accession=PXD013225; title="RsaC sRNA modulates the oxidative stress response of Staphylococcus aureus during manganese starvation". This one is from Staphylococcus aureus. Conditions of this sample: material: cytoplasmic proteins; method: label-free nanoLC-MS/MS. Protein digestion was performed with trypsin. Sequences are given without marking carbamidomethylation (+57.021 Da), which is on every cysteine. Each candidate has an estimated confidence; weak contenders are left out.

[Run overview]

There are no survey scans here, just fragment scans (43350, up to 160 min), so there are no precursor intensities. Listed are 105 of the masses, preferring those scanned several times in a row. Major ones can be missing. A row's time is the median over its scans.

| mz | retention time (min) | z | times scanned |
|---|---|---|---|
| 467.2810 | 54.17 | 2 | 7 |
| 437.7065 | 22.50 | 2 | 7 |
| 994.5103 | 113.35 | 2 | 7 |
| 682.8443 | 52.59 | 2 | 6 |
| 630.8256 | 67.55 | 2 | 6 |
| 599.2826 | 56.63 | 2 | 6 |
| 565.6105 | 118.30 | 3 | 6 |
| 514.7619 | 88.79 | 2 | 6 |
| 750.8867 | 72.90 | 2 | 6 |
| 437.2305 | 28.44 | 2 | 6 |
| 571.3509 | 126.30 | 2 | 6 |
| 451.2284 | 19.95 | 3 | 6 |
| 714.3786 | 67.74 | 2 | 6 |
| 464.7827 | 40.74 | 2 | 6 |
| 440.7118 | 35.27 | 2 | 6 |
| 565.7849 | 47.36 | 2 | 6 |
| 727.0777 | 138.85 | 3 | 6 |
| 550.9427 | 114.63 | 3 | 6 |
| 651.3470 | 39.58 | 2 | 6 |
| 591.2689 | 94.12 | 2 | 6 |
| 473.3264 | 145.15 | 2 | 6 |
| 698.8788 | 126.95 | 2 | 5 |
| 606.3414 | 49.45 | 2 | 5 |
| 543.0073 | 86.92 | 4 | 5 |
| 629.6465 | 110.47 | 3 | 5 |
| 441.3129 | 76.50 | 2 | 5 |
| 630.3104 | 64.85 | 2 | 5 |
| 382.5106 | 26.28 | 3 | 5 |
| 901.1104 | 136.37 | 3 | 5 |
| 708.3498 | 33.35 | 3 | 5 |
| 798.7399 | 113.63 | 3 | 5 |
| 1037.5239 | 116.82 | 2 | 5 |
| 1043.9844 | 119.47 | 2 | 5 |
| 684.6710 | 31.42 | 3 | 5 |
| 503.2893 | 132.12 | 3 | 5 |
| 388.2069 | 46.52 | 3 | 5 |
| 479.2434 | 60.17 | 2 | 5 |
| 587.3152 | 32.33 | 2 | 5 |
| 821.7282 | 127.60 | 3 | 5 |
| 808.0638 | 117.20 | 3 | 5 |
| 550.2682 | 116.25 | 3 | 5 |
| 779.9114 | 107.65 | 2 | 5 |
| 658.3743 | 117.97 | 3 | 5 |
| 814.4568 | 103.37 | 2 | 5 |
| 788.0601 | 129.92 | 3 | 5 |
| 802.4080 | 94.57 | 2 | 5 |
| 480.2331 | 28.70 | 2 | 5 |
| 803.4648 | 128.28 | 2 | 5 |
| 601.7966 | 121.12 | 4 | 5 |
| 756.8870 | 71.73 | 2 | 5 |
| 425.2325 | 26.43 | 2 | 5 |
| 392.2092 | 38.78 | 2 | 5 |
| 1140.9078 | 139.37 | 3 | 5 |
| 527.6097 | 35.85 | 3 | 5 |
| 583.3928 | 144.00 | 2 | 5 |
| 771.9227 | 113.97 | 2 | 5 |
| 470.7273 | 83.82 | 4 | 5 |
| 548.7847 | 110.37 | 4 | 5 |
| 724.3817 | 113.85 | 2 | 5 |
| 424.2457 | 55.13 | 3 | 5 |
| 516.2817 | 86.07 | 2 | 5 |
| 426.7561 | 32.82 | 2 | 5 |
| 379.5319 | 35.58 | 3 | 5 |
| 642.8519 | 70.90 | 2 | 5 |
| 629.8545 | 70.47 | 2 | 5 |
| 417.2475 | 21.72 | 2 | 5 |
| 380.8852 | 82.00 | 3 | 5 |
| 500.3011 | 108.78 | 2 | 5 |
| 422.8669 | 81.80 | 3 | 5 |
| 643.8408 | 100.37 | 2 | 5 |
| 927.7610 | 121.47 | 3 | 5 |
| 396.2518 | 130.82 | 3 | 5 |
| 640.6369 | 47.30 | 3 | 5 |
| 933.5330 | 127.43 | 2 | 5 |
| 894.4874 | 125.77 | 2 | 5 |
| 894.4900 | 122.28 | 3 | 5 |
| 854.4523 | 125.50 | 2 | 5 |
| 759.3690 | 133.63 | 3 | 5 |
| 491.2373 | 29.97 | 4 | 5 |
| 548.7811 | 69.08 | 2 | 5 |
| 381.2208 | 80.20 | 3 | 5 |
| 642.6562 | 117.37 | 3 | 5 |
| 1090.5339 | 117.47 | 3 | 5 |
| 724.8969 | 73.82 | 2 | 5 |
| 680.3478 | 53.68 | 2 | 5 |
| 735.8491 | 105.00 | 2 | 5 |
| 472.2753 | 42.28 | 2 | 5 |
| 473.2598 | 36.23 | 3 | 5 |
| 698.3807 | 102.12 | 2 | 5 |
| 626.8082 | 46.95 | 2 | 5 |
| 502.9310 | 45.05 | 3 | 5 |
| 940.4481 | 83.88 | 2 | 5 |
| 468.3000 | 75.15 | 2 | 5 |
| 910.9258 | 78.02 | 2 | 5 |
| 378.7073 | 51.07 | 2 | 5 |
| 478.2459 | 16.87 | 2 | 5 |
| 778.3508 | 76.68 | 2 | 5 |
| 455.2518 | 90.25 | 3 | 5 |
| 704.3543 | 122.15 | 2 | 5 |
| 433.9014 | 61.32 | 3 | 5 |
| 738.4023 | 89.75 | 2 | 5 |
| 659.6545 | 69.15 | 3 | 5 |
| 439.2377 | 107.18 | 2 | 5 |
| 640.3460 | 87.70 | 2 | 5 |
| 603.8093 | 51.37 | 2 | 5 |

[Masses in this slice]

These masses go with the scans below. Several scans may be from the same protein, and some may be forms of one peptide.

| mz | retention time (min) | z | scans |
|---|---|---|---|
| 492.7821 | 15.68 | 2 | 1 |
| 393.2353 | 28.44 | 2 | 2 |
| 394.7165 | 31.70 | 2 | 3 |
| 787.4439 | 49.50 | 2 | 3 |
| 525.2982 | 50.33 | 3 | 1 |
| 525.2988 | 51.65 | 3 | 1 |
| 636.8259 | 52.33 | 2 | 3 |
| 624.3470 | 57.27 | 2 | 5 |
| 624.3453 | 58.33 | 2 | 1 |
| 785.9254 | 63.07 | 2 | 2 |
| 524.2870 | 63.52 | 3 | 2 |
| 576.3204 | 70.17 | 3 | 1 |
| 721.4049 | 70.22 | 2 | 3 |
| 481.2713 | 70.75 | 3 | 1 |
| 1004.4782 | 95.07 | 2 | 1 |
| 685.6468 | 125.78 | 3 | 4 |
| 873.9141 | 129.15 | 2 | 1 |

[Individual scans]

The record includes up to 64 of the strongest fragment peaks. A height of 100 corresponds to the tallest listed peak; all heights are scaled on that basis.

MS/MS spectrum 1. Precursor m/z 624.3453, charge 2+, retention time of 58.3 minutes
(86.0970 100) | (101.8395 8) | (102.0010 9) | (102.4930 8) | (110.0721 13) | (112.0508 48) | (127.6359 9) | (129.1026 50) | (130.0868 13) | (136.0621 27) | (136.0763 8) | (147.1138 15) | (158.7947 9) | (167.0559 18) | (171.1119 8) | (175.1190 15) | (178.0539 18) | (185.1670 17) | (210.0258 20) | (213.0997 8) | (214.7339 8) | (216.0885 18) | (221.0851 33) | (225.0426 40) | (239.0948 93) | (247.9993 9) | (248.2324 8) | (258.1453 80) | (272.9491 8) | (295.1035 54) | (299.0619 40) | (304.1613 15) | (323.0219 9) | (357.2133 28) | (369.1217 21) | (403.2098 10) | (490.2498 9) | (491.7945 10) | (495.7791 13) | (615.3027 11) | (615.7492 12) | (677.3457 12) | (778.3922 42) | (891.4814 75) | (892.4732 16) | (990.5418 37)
Annotated peaks: 86.10: immonium L/I; 129.10: y1-H2O; 130.09: y1-NH3; 147.11: y1; 258.15: b3; 357.21: b4; 495.78: y9++; 677.35: y6; 778.39: y7; 891.48: y8; 990.54: y9
Putative IDs:
- SGIVLTDSAKEK - very likely, 90%
From: Co-chaperonin GroES (groES, P0A014)

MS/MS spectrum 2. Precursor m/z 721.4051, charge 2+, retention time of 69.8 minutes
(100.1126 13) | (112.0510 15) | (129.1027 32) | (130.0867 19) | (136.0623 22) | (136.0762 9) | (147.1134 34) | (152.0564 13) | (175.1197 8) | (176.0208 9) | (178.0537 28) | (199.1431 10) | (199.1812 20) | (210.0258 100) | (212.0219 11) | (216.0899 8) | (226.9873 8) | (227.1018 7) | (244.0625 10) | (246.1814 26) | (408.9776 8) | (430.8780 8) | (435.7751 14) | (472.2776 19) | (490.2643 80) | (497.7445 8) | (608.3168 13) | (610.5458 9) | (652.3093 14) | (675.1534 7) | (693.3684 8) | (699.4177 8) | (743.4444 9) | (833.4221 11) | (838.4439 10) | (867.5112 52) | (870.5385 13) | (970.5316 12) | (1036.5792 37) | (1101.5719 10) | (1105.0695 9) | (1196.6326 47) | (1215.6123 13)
Annotated peaks: 129.10: y1-H2O; 130.09: y1-NH3; 147.11: y1; 199.18: a2; 246.18: y2; 472.28: y4; 608.32: y11++; 970.53: b9; 1101.57: y10; 1196.63: b11; 1215.61: y11
Putative IDs:
- LLNDGTRVTPEVK - very likely, 90%
From: Co-chaperonin GroES (groES, P0A014)

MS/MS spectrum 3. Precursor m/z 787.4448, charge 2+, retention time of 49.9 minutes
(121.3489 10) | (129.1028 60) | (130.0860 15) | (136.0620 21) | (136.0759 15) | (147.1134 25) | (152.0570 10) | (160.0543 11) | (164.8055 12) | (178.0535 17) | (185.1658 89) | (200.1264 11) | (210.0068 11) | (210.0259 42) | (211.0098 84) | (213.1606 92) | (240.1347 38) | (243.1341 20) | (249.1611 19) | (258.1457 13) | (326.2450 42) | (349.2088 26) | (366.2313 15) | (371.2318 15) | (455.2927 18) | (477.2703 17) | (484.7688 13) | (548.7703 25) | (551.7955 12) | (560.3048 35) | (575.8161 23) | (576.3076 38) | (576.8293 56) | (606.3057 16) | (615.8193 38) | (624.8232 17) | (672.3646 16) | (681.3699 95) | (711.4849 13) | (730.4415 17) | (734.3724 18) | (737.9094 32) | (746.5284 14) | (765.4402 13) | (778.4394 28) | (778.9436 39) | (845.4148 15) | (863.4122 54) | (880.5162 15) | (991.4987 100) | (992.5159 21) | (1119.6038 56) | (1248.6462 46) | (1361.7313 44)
Annotated peaks: 129.10: y1-H2O; 130.09: y1-NH3; 147.11: y1; 185.17: a2; 213.16: b2; 240.13: EK-H2O internal; 243.13: IE internal; 258.15: EK internal; 326.25: b3; 349.21: y3; 371.23: IEK internal; 455.29: b4; 477.27: y4; 551.80: y9-NH3++; 560.30: y9++; 606.31: y5; 615.82: y10-H2O++; 624.82: y10++; 672.36: y11-H2O++; 681.37: y11++; 711.48: b6; 734.37: y6; 737.91: y12++; 778.44: precursor-H2O++; 778.94: precursor-H2O++ iso1; 863.41: y7; 1119.60: y9; 1248.65: y10; 1361.73: y11
Putative IDs:
- VIIEKKEQEQTTK - near certain, 99%
From: Co-chaperonin GroES (groES, P0A014)

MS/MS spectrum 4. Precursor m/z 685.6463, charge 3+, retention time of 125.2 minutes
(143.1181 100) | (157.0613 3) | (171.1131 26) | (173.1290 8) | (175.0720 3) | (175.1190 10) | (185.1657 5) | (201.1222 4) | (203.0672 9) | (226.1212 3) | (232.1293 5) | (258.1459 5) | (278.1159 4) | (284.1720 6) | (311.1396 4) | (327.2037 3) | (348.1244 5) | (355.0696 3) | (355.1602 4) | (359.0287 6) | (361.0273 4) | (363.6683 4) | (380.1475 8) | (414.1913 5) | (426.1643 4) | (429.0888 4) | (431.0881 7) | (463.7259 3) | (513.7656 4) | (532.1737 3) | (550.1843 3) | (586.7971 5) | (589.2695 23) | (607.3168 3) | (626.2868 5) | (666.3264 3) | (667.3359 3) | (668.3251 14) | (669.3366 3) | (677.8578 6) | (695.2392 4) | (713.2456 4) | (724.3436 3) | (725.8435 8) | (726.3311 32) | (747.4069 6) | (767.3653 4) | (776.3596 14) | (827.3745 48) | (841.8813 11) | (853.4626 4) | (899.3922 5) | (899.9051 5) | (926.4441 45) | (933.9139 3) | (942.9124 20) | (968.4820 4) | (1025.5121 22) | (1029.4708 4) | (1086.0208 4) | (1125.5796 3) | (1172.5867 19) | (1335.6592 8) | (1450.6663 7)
Annotated peaks: 143.12: a2; 171.11: b2; 173.13: IS-CO internal; 175.07: SD-CO internal; 175.12: y1; 201.12: IS internal; 203.07: SD internal; 258.15: b3; 311.14: YF internal; 348.12: DMT internal; 355.16: b4-H2O; 363.67: y6++; 380.15: TDY internal; 414.19: y7++; 426.16: DYF internal; 463.73: y8++; 586.80: y10++; 589.27: y5; 668.33: y11++; 725.84: y12++; 726.33: y6; 767.37: y13-H2O++; 776.36: y13++; 827.37: y7; 841.88: y14++; 899.39: y15++; 926.44: y8; 933.91: y16-H2O++; 942.91: y16++; 1025.51: y9; 1172.59: y10; 1335.66: y11; 1450.67: y12
Putative IDs:
- GISDMTDYFVVTHGNNER - near certain, 99%
From: Ribosomal silencing factor RsfS (ybeB, X5DZ51)

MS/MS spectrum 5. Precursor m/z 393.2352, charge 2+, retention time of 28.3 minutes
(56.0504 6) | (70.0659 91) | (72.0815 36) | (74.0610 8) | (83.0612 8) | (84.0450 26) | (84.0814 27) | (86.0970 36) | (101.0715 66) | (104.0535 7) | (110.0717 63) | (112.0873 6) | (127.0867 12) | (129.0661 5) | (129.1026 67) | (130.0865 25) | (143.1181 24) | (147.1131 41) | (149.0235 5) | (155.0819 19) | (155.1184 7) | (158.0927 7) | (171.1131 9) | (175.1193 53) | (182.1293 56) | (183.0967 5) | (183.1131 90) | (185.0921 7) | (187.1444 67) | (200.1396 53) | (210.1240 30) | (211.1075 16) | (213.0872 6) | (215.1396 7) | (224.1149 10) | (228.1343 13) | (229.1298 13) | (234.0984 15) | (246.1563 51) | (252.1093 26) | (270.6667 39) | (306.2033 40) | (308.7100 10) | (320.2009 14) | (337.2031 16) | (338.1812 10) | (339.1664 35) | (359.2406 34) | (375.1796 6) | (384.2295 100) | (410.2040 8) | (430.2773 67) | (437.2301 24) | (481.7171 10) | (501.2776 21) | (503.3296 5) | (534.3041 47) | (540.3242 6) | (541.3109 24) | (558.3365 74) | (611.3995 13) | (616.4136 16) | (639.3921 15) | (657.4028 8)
Annotated peaks: 72.08: immonium V; 84.05: immonium Q-NH3; 86.10: immonium L/I; 101.07: a1; 112.09: immonium R-NH3; 158.09: y1-NH3; 175.12: y1; 200.14: a2; 210.12: b2-H2O; 211.11: b2-NH3; 228.13: b2; 229.13: y2-NH3; 246.16: y2; 338.18: b3-H2O; 339.17: b3-NH3; 359.24: y3; 384.23: precursor-H2O++; 410.20: b4-NH3; 430.28: y4; 541.31: y5-NH3; 558.34: y5; 657.40: y6
Putative IDs:
- QVQAIAR - near certain, 99%
From: Ribosomal silencing factor RsfS (ybeB, X5DZ51)

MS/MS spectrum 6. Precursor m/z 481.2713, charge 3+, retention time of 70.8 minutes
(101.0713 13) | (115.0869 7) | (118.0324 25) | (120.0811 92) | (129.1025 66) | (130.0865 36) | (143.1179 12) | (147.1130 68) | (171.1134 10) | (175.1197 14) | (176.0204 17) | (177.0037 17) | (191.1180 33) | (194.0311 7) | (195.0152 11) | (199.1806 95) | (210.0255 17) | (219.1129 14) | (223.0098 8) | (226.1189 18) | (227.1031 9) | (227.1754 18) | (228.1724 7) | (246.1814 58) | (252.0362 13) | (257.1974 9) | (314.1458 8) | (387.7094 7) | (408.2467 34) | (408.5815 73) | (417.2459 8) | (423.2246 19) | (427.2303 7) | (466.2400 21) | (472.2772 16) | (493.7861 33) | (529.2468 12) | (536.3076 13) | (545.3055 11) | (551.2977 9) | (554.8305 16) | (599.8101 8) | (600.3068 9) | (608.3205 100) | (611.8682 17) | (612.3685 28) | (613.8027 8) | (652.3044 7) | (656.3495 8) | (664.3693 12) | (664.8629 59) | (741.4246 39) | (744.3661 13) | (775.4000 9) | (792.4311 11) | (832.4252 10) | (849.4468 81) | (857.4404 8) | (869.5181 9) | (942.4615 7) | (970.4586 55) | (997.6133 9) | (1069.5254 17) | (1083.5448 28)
Same neutral mass as scan 2, at another charge. The peaks in common include scan 2's y1, y2, y4 and y11++.
Annotated peaks: 129.10: y1-H2O; 130.09: y1-NH3; 147.11: y1; 199.18: a2; 227.18: b2; 228.17: y2-H2O; 246.18: y2; 472.28: y4; 493.79: y9++; 551.30: y10++; 599.81: y11-NH3++; 600.31: y11-NH3++ iso1; 608.32: y11++; 656.35: y12-NH3++; 664.86: y12++
Putative IDs:
- LLNDGTRVTPEVK - near certain, 99%
From: Co-chaperonin GroES (groES, P0A014)
Probable second peptide in the scan: FAPQKKPVQIER, charge 3, m/z 480.95; its peaks: 175.12: y1; 219.11: b2; 417.25: y3; 545.31: y4; 741.42: y6; 869.52: y7; 997.61: y8

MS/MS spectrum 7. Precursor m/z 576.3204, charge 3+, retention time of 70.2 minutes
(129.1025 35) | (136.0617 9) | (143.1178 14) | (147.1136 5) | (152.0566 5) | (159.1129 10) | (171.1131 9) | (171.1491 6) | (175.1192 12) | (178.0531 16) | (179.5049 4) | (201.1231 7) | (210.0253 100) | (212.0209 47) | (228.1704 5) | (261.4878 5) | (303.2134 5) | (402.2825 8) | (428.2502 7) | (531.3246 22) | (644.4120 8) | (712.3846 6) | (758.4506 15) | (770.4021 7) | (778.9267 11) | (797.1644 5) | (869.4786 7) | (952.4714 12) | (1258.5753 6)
Annotated peaks: 143.12: a2; 171.11: b2; 175.12: y1; 303.21: y2; 402.28: y3; 428.25: b4; 531.32: y4; 644.41: y5; 758.45: y6; 770.40: y13-NH3++; 778.93: y13++; 869.48: y7-NH3; 952.47: b9-NH3
Putative IDs:
- AVKEVANEQNIEVKR - near certain, 99%
From: Ribosomal silencing factor RsfS (ybeB, X5DZ51)

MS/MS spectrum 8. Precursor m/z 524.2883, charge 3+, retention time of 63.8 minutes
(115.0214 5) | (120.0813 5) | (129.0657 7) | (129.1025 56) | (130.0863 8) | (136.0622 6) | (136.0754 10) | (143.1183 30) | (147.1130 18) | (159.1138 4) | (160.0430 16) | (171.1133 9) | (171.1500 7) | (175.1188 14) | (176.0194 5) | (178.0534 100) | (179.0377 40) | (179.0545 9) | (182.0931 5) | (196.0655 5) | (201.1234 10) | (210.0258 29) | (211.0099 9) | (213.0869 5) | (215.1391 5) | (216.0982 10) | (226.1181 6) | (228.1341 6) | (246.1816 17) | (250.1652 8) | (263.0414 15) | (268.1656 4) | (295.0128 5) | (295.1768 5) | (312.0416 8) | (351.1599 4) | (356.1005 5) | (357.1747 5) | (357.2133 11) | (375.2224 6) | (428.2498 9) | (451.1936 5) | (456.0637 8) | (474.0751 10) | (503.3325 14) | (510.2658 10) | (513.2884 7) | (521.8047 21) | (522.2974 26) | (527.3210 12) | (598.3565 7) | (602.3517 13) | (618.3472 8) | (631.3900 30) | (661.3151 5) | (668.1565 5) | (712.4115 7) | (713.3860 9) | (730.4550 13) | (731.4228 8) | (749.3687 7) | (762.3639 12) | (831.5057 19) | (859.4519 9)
Relative to scan 7, the neutral mass is about 156.10 Da lighter. Shared peaks include that scan's b2 and b4. Shifted by that mass: scan 7's y2 to 147.11 (y1 here), y3 to 246.18 (y2 here), y4 to 375.22 (y3 here), y6 to 602.35 (y5 here).
Annotated peaks: 129.10: y1-H2O; 130.09: y1-NH3; 143.12: a2; 147.11: y1; 171.11: b2; 246.18: y2; 357.17: NIE internal; 357.21: y3-H2O; 375.22: y3; 428.25: b4; 527.32: b5; 598.36: b6; 602.35: y5; 713.39: y6-NH3; 859.45: y7
Putative IDs:
- AVKEVANEQNIEVK - near certain, 99%
From: Ribosomal silencing factor RsfS (ybeB, X5DZ51)

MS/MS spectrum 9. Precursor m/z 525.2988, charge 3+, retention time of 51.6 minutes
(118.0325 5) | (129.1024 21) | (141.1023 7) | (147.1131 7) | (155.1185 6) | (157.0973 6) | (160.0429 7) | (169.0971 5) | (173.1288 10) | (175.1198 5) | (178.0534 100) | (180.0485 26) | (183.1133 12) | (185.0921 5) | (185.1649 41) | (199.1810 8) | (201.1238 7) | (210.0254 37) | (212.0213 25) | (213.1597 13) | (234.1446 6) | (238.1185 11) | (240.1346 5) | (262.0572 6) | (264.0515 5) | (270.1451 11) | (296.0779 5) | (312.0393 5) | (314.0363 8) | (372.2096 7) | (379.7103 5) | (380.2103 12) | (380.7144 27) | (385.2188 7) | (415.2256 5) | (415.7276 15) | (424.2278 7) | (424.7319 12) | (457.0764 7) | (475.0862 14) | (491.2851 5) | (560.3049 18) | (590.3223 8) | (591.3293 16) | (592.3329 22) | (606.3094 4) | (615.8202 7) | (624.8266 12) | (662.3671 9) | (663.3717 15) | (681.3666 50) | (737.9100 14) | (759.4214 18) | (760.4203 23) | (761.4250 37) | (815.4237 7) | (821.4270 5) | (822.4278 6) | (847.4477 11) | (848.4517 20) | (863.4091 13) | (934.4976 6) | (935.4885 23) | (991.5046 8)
The same neutral mass as scan 3, at another charge, but 2 min later. Shared peaks include scan 3's b2, y1, y5, y7, y9++, y10++, y11++ and y12++.
Annotated peaks: 129.10: y1-H2O; 147.11: y1; 185.16: a2; 213.16: b2; 560.30: y9++; 606.31: y5; 615.82: y10-H2O++; 624.83: y10++; 681.37: y11++; 737.91: y12++; 863.41: y7; 991.50: y8
Putative IDs:
- VIIEKKEQEQTTK - near certain, 99%
From: Co-chaperonin GroES (groES, P0A014)

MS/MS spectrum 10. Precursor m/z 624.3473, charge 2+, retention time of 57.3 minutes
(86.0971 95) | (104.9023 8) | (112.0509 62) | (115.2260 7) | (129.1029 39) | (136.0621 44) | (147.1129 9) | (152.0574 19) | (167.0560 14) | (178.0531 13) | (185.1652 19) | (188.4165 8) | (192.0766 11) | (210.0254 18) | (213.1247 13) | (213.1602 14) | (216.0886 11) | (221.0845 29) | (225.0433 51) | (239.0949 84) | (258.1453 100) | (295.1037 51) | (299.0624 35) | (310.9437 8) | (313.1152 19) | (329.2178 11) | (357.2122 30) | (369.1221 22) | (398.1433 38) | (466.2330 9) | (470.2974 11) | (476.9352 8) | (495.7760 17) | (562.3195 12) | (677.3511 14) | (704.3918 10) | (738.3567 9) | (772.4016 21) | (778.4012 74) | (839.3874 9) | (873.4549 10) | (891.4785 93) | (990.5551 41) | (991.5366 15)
Same precursor as scan 1. Recurring here: that scan's b3, b4, y1, y6, y7, y8, y9 and y9++.
Annotated peaks: 86.10: immonium L/I; 129.10: y1-H2O; 147.11: y1; 185.17: IV-CO internal; 213.16: IV internal; 258.15: b3; 329.22: a4; 357.21: b4; 470.30: b5; 495.78: y9++; 562.32: y5; 677.35: y6; 778.40: y7; 891.48: y8; 990.56: y9
Putative IDs:
- SGIVLTDSAKEK - near certain, 99%
From: Co-chaperonin GroES (groES, P0A014)

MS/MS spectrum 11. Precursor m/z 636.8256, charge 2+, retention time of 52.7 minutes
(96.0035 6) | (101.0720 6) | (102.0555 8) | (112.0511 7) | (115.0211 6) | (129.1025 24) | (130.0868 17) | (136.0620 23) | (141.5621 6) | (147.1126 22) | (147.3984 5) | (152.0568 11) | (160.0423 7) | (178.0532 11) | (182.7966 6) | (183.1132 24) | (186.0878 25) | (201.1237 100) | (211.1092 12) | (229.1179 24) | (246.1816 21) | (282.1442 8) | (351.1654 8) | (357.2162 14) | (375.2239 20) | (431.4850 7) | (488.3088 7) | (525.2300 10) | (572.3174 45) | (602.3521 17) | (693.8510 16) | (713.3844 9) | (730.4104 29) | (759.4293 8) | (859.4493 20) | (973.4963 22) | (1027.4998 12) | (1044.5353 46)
Compared with scan 8, this peptide measures about 298.21 Da lighter. Recurring here: scan 8's y1, y2, y3, y5 and y7. Moved by the same mass: that scan's b5 to 229.12 (b2 here).
Annotated peaks: 101.07: immonium Q; 102.06: a1; 129.10: y1-H2O; 130.09: y1-NH3; 147.11: y1; 186.09: AN internal; 201.12: a2; 211.11: b2-H2O; 229.12: b2; 246.18: y2; 282.14: b3-H2O; 357.22: y3-H2O; 375.22: y3; 488.31: y4; 525.23: b5-H2O; 602.35: y5; 713.38: y6-NH3; 730.41: y6; 859.45: y7; 973.50: y8; 1027.50: y9-NH3; 1044.54: y9
Putative IDs:
- EVANEQNIEVK - near certain, 99%
From: Ribosomal silencing factor RsfS (ybeB, X5DZ51)

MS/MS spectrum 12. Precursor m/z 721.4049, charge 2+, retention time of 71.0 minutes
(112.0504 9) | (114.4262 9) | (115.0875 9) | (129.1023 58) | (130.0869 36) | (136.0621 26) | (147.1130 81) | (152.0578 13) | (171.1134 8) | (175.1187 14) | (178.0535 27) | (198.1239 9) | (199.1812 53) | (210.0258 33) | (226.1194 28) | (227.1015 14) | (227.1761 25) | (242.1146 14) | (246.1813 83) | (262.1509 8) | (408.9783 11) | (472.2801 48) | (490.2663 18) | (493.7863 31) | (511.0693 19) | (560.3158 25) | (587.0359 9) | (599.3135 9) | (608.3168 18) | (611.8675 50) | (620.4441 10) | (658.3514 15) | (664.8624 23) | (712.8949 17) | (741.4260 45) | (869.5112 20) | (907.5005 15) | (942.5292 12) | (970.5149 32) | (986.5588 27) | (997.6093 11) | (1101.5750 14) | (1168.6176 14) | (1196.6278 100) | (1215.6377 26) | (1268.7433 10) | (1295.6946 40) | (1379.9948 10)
The same precursor as scan 2. The peaks in common include that scan's b11, y1, y2, y4, y10, y11 and y11++.
Annotated peaks: 129.10: y1-H2O; 130.09: y1-NH3; 147.11: y1; 199.18: a2; 227.10: PE internal; 227.18: b2; 246.18: y2; 472.28: y4; 493.79: y9++; 599.31: y11-H2O++; 608.32: y11++; 664.86: y12++; 712.89: precursor-NH3++; 986.56: y9; 1101.58: y10; 1196.63: b11; 1215.64: y11; 1295.69: b12
Putative IDs:
- LLNDGTRVTPEVK - near certain, 99%
From: Co-chaperonin GroES (groES, P0A014)

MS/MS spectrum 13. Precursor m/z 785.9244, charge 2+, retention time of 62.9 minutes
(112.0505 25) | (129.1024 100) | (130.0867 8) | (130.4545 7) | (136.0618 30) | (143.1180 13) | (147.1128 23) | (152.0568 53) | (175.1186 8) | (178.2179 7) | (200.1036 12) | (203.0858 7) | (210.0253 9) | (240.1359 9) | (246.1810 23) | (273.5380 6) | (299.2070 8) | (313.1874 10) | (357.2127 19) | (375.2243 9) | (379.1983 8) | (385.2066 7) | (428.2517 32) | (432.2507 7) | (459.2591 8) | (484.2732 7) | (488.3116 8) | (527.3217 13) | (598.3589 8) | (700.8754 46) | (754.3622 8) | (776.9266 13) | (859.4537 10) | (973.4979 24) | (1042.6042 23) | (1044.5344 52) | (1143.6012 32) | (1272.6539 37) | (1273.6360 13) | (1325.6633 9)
The same neutral mass as scan 8, in a different charge state. Recurring here: scan 8's b4, b5, b6, y1, y2, y3 and y7.
Annotated peaks: 129.10: y1-H2O; 130.09: y1-NH3; 143.12: a2; 147.11: y1; 246.18: y2; 299.21: b3; 357.21: y3-H2O; 375.22: y3; 428.25: b4; 488.31: y4; 527.32: b5; 598.36: b6; 700.88: y12++; 776.93: precursor-H2O++; 859.45: y7; 973.50: y8; 1044.53: y9; 1143.60: y10; 1272.65: y11; 1325.66: b12
Putative IDs:
- AVKEVANEQNIEVK - near certain, 99%
From: Ribosomal silencing factor RsfS (ybeB, X5DZ51)

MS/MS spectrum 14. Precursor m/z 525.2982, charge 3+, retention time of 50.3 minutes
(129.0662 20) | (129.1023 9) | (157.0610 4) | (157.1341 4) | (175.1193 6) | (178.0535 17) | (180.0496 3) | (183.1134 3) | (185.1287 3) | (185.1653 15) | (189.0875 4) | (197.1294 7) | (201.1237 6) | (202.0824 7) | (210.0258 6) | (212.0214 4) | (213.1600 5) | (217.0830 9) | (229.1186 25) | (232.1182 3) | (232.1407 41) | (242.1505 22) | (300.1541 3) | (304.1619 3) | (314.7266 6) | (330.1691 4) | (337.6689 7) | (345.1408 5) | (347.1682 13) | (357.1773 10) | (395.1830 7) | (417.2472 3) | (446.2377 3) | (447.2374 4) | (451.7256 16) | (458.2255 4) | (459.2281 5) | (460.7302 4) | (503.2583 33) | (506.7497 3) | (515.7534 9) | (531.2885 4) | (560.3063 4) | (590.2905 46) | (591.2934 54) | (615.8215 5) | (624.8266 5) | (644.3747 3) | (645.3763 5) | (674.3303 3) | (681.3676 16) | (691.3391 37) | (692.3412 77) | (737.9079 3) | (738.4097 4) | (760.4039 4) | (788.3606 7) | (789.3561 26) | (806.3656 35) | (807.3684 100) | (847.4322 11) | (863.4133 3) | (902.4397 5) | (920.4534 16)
Same precursor as scan 9. The peaks in common include that scan's b2, y7, y9++, y10++, y11++ and y12++.
Annotated peaks: 129.10: y1-H2O; 185.17: a2; 213.16: b2; 560.31: y9++; 615.82: y10-H2O++; 624.83: y10++; 681.37: y11++; 737.91: y12++; 738.41: y12++ iso1; 863.41: y7
Putative IDs:
- VIIEKKEQEQTTK - very likely, 90%
From: Co-chaperonin GroES (groES, P0A014)
Probable second peptide in the scan: GALDTSGVDGR, charge 2, m/z 524.26; its peaks: 129.07: b2; 175.12: y1; 232.14: y2; 242.15: b3; 347.17: y3; 357.18: b4; 446.24: y4; 458.23: b5; 503.26: y5; 590.29: y6; 691.34: y7; 806.37: y8

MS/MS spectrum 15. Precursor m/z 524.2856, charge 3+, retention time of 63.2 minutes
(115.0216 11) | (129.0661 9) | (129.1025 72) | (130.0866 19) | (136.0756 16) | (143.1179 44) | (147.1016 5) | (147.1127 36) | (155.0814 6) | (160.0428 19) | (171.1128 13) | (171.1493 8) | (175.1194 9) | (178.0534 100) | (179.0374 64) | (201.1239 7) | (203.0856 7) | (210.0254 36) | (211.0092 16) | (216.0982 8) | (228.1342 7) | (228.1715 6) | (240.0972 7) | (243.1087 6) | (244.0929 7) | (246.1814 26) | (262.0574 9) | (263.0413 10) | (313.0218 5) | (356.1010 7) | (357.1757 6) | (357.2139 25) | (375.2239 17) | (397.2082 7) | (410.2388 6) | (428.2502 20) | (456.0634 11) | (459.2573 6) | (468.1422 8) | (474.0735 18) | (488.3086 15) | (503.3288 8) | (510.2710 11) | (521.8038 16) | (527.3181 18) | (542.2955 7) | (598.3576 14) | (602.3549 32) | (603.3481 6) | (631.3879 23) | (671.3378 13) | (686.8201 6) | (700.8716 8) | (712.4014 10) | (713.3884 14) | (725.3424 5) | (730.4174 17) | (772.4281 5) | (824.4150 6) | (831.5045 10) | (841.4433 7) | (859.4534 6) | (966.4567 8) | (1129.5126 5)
The same neutral mass as scan 13, in a different charge state and at about the same time. Shared peaks include scan 13's b5, b6, y1, y2, y3, y4, y7 and y12++.
Annotated peaks: 129.10: y1-H2O; 130.09: y1-NH3; 143.12: a2; 147.11: y1; 171.11: b2; 228.17: y2-H2O; 246.18: y2; 357.18: NIE internal; 357.21: y3-H2O; 375.22: y3; 410.24: b4-H2O; 428.25: b4; 488.31: y4; 527.32: b5; 598.36: b6; 602.35: y5; 700.87: y12++; 712.40: b7; 713.39: y6-NH3; 730.42: y6; 824.42: b8-NH3; 841.44: b8; 859.45: y7
Putative IDs:
- AVKEVANEQNIEVK - near certain, 99%
From: Ribosomal silencing factor RsfS (ybeB, X5DZ51)

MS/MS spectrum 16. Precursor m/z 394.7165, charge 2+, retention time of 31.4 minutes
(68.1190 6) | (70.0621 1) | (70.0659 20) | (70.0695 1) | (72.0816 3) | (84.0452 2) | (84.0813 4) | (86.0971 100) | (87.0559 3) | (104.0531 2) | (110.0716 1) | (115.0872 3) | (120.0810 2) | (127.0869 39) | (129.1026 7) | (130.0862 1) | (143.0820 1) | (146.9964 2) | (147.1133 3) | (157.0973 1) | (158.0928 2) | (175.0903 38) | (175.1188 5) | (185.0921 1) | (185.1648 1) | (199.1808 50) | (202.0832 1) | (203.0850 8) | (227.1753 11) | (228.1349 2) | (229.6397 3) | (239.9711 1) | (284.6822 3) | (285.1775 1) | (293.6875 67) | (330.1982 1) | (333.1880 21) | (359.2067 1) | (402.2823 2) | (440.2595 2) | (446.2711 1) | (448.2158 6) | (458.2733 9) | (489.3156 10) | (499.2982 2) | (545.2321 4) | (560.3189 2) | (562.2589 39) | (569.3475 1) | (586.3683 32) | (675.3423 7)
Against scan 12, the neutral mass is about 653.38 Da lighter. Shared peaks include that scan's b2. Shifted by that mass: scan 12's y9 to 333.19 (y3 here), y11 to 562.26 (y5 here).
Annotated peaks: 86.10: immonium L/I; 87.06: immonium N; 158.09: y1-NH3; 175.12: y1; 199.18: a2; 227.18: b2; 228.13: LN internal; 333.19: y3; 448.22: y4; 545.23: y5-NH3; 562.26: y5; 675.34: y6
Putative IDs:
- LLNDGTR - near certain, 99%
From: Co-chaperonin GroES (groES, P0A014)

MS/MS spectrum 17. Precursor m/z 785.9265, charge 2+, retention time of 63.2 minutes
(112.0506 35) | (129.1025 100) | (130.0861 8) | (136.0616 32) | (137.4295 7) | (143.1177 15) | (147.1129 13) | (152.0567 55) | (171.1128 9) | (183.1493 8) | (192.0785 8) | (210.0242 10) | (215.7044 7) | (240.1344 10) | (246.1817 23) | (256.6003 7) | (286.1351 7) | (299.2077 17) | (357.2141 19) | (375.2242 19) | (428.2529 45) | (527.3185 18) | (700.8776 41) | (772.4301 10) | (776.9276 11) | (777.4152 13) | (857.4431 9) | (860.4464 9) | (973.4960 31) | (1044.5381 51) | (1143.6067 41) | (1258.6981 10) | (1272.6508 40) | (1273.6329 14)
Same neutral mass as scan 15, at another charge and at about the same time. The peaks in common include that scan's b2, b4, b5, y1, y2, y3 and y12++.
Annotated peaks: 129.10: y1-H2O; 130.09: y1-NH3; 143.12: a2; 147.11: y1; 171.11: b2; 246.18: y2; 299.21: b3; 357.21: y3-H2O; 375.22: y3; 428.25: b4; 527.32: b5; 700.88: y12++; 776.93: precursor-H2O++; 777.42: precursor-NH3++; 973.50: y8; 1044.54: y9; 1143.61: y10; 1272.65: y11
Putative IDs:
- AVKEVANEQNIEVK - near certain, 99%
From: Ribosomal silencing factor RsfS (ybeB, X5DZ51)

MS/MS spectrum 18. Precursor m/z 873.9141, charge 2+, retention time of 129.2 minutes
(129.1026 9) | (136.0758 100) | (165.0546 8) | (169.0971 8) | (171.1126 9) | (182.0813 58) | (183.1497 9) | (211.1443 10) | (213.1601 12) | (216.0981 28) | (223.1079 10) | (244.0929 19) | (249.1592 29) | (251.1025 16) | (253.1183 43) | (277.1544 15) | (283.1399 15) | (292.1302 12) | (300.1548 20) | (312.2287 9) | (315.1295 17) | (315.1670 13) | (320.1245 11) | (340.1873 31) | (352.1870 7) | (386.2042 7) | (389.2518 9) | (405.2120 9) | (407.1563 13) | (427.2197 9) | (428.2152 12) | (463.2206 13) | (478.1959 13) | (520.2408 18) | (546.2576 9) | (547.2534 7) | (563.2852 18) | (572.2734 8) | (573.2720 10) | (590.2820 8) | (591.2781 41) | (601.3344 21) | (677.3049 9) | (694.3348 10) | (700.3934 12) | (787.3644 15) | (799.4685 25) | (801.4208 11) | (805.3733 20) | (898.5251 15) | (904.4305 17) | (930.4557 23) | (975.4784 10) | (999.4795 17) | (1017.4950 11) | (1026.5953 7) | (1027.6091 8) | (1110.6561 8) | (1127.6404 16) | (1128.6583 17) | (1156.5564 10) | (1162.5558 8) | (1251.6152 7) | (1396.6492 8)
Annotated peaks: 136.08: immonium Y; 169.10: AP internal; 171.11: VA internal; 182.08: y1; 183.15: PL-CO internal; 211.14: PL internal; 216.10: SQ internal; 223.11: SY-CO internal; 244.09: QD internal; 249.16: a2; 251.10: SY internal; 253.12: y2; 277.15: b2; 292.13: YQ internal; 315.13: QDA internal; 315.17: SQV internal; 340.19: PLE internal; 352.19: y3; 386.20: SQVA internal; 405.21: b3; 407.16: YQD internal; 427.22: PLES internal; 463.22: y4-NH3; 478.20: YQDA internal; 520.24: b4; 563.29: a5; 573.27: b5-H2O; 590.28: PLESY internal; 591.28: b5; 801.42: b7; 930.46: b8; 999.48: b9-H2O; 1017.50: b9; 1156.56: y10; 1162.56: b10-H2O
Putative IDs:
- LYQDAPLESYSQVAY - near certain, 99%
From: Ribosomal silencing factor RsfS (ybeB, X5DZ51)
Probable second peptide in the scan: LVVVNKEQSLPANVTQVVVPDTLR, charge 3, m/z 873.50; its peaks: 213.16: b2; 312.23: b3; 389.25: y3; 601.33: y5; 799.47: y7; 1026.60: y9; 1110.66: b10; 1127.64: y10

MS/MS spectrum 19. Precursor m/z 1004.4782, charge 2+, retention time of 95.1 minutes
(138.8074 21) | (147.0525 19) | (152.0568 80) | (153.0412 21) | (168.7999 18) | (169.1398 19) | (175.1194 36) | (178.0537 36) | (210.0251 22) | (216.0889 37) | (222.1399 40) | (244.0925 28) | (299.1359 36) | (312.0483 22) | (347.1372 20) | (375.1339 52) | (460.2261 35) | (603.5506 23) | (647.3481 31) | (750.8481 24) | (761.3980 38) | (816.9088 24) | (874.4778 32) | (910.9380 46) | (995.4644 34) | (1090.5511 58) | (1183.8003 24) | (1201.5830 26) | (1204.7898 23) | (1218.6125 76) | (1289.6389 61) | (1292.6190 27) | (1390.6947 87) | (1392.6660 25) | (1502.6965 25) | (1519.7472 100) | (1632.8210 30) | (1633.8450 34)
Annotated peaks: nothing assigned
Putative IDs: no peptide assigned

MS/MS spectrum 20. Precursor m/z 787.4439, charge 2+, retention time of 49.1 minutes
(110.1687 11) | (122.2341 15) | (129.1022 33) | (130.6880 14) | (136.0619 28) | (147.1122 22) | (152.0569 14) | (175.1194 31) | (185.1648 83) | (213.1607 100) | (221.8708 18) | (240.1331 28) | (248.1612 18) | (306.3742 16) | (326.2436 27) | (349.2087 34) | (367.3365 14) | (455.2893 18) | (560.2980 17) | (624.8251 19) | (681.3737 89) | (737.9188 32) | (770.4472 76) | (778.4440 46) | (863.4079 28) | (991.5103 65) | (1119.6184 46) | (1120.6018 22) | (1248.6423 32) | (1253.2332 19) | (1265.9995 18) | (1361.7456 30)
The same neutral mass as scan 14, in a different charge state. Recurring here: scan 14's b2, y7, y9++, y10++, y11++ and y12++.
Annotated peaks: 129.10: y1-H2O; 147.11: y1; 185.16: a2; 213.16: b2; 248.16: y2; 326.24: b3; 349.21: y3; 455.29: b4; 560.30: y9++; 624.83: y10++; 681.37: y11++; 737.92: y12++; 778.44: precursor-H2O++; 863.41: y7; 991.51: y8; 1119.62: y9; 1248.64: y10; 1361.75: y11
Putative IDs:
- VIIEKKEQEQTTK - near certain, 99%
From: Co-chaperonin GroES (groES, P0A014)

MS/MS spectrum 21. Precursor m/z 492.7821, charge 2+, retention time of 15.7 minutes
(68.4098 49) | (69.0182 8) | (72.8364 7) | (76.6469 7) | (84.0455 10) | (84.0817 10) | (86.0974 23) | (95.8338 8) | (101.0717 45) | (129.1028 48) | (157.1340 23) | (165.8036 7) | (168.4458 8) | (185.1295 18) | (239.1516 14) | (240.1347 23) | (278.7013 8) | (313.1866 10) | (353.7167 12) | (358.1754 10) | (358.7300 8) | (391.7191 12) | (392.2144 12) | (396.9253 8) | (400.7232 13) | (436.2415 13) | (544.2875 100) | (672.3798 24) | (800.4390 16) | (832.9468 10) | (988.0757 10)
Annotated peaks: 84.05: immonium Q-NH3; 84.08: immonium K-NH3; 86.10: immonium L/I; 101.07: immonium Q; 157.13: a2; 185.13: b2; 313.19: b3; 391.72: y7-H2O++; 392.21: y7-NH3++; 400.72: y7++; 436.24: y8++; 544.29: y5; 672.38: y6; 800.44: y7
Putative IDs:
- LAQKPQGSR - near certain, 99%
From: Biotin-dependent carboxyltransferase family protein (JX572_03520, A0A898CPU0)

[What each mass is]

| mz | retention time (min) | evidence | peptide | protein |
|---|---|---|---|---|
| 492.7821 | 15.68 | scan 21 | LAQKPQGSR | Biotin-dependent carboxyltransferase family protein (A0A898CPU0) |
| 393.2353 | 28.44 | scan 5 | QVQAIAR | ybeB |
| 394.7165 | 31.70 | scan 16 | LLNDGTR | groES |
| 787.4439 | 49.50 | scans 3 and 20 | VIIEKKEQEQTTK | groES |
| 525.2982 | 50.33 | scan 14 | VIIEKKEQEQTTK | groES |
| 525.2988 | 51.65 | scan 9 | VIIEKKEQEQTTK | groES |
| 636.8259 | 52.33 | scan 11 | EVANEQNIEVK | ybeB |
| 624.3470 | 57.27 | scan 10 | SGIVLTDSAKEK | groES |
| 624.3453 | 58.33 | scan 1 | SGIVLTDSAKEK | groES |
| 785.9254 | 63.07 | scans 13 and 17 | AVKEVANEQNIEVK | ybeB |
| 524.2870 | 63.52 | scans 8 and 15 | AVKEVANEQNIEVK | ybeB |
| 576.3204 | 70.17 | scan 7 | AVKEVANEQNIEVKR | ybeB |
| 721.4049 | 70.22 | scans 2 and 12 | LLNDGTRVTPEVK | groES |
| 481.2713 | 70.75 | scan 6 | LLNDGTRVTPEVK | groES |
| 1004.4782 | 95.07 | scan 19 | unknown | - |
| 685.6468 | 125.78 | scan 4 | GISDMTDYFVVTHGNNER | ybeB |
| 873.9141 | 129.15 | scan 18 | LYQDAPLESYSQVAY | ybeB |

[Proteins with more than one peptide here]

- Scans 1, 2, 3, 6, 9, 10, 12, 14, 16 and 20: 4 peptides of Co-chaperonin GroES (groES, P0A014). These scans cover residues 9-33 and 47-59 of its 94 residues.
- Scans 4, 5, 7, 8, 11, 13, 15, 17 and 18: 6 peptides of Ribosomal silencing factor RsfS (ybeB, X5DZ51). These scans cover residues 29-68 and 103-117 of its 117 residues.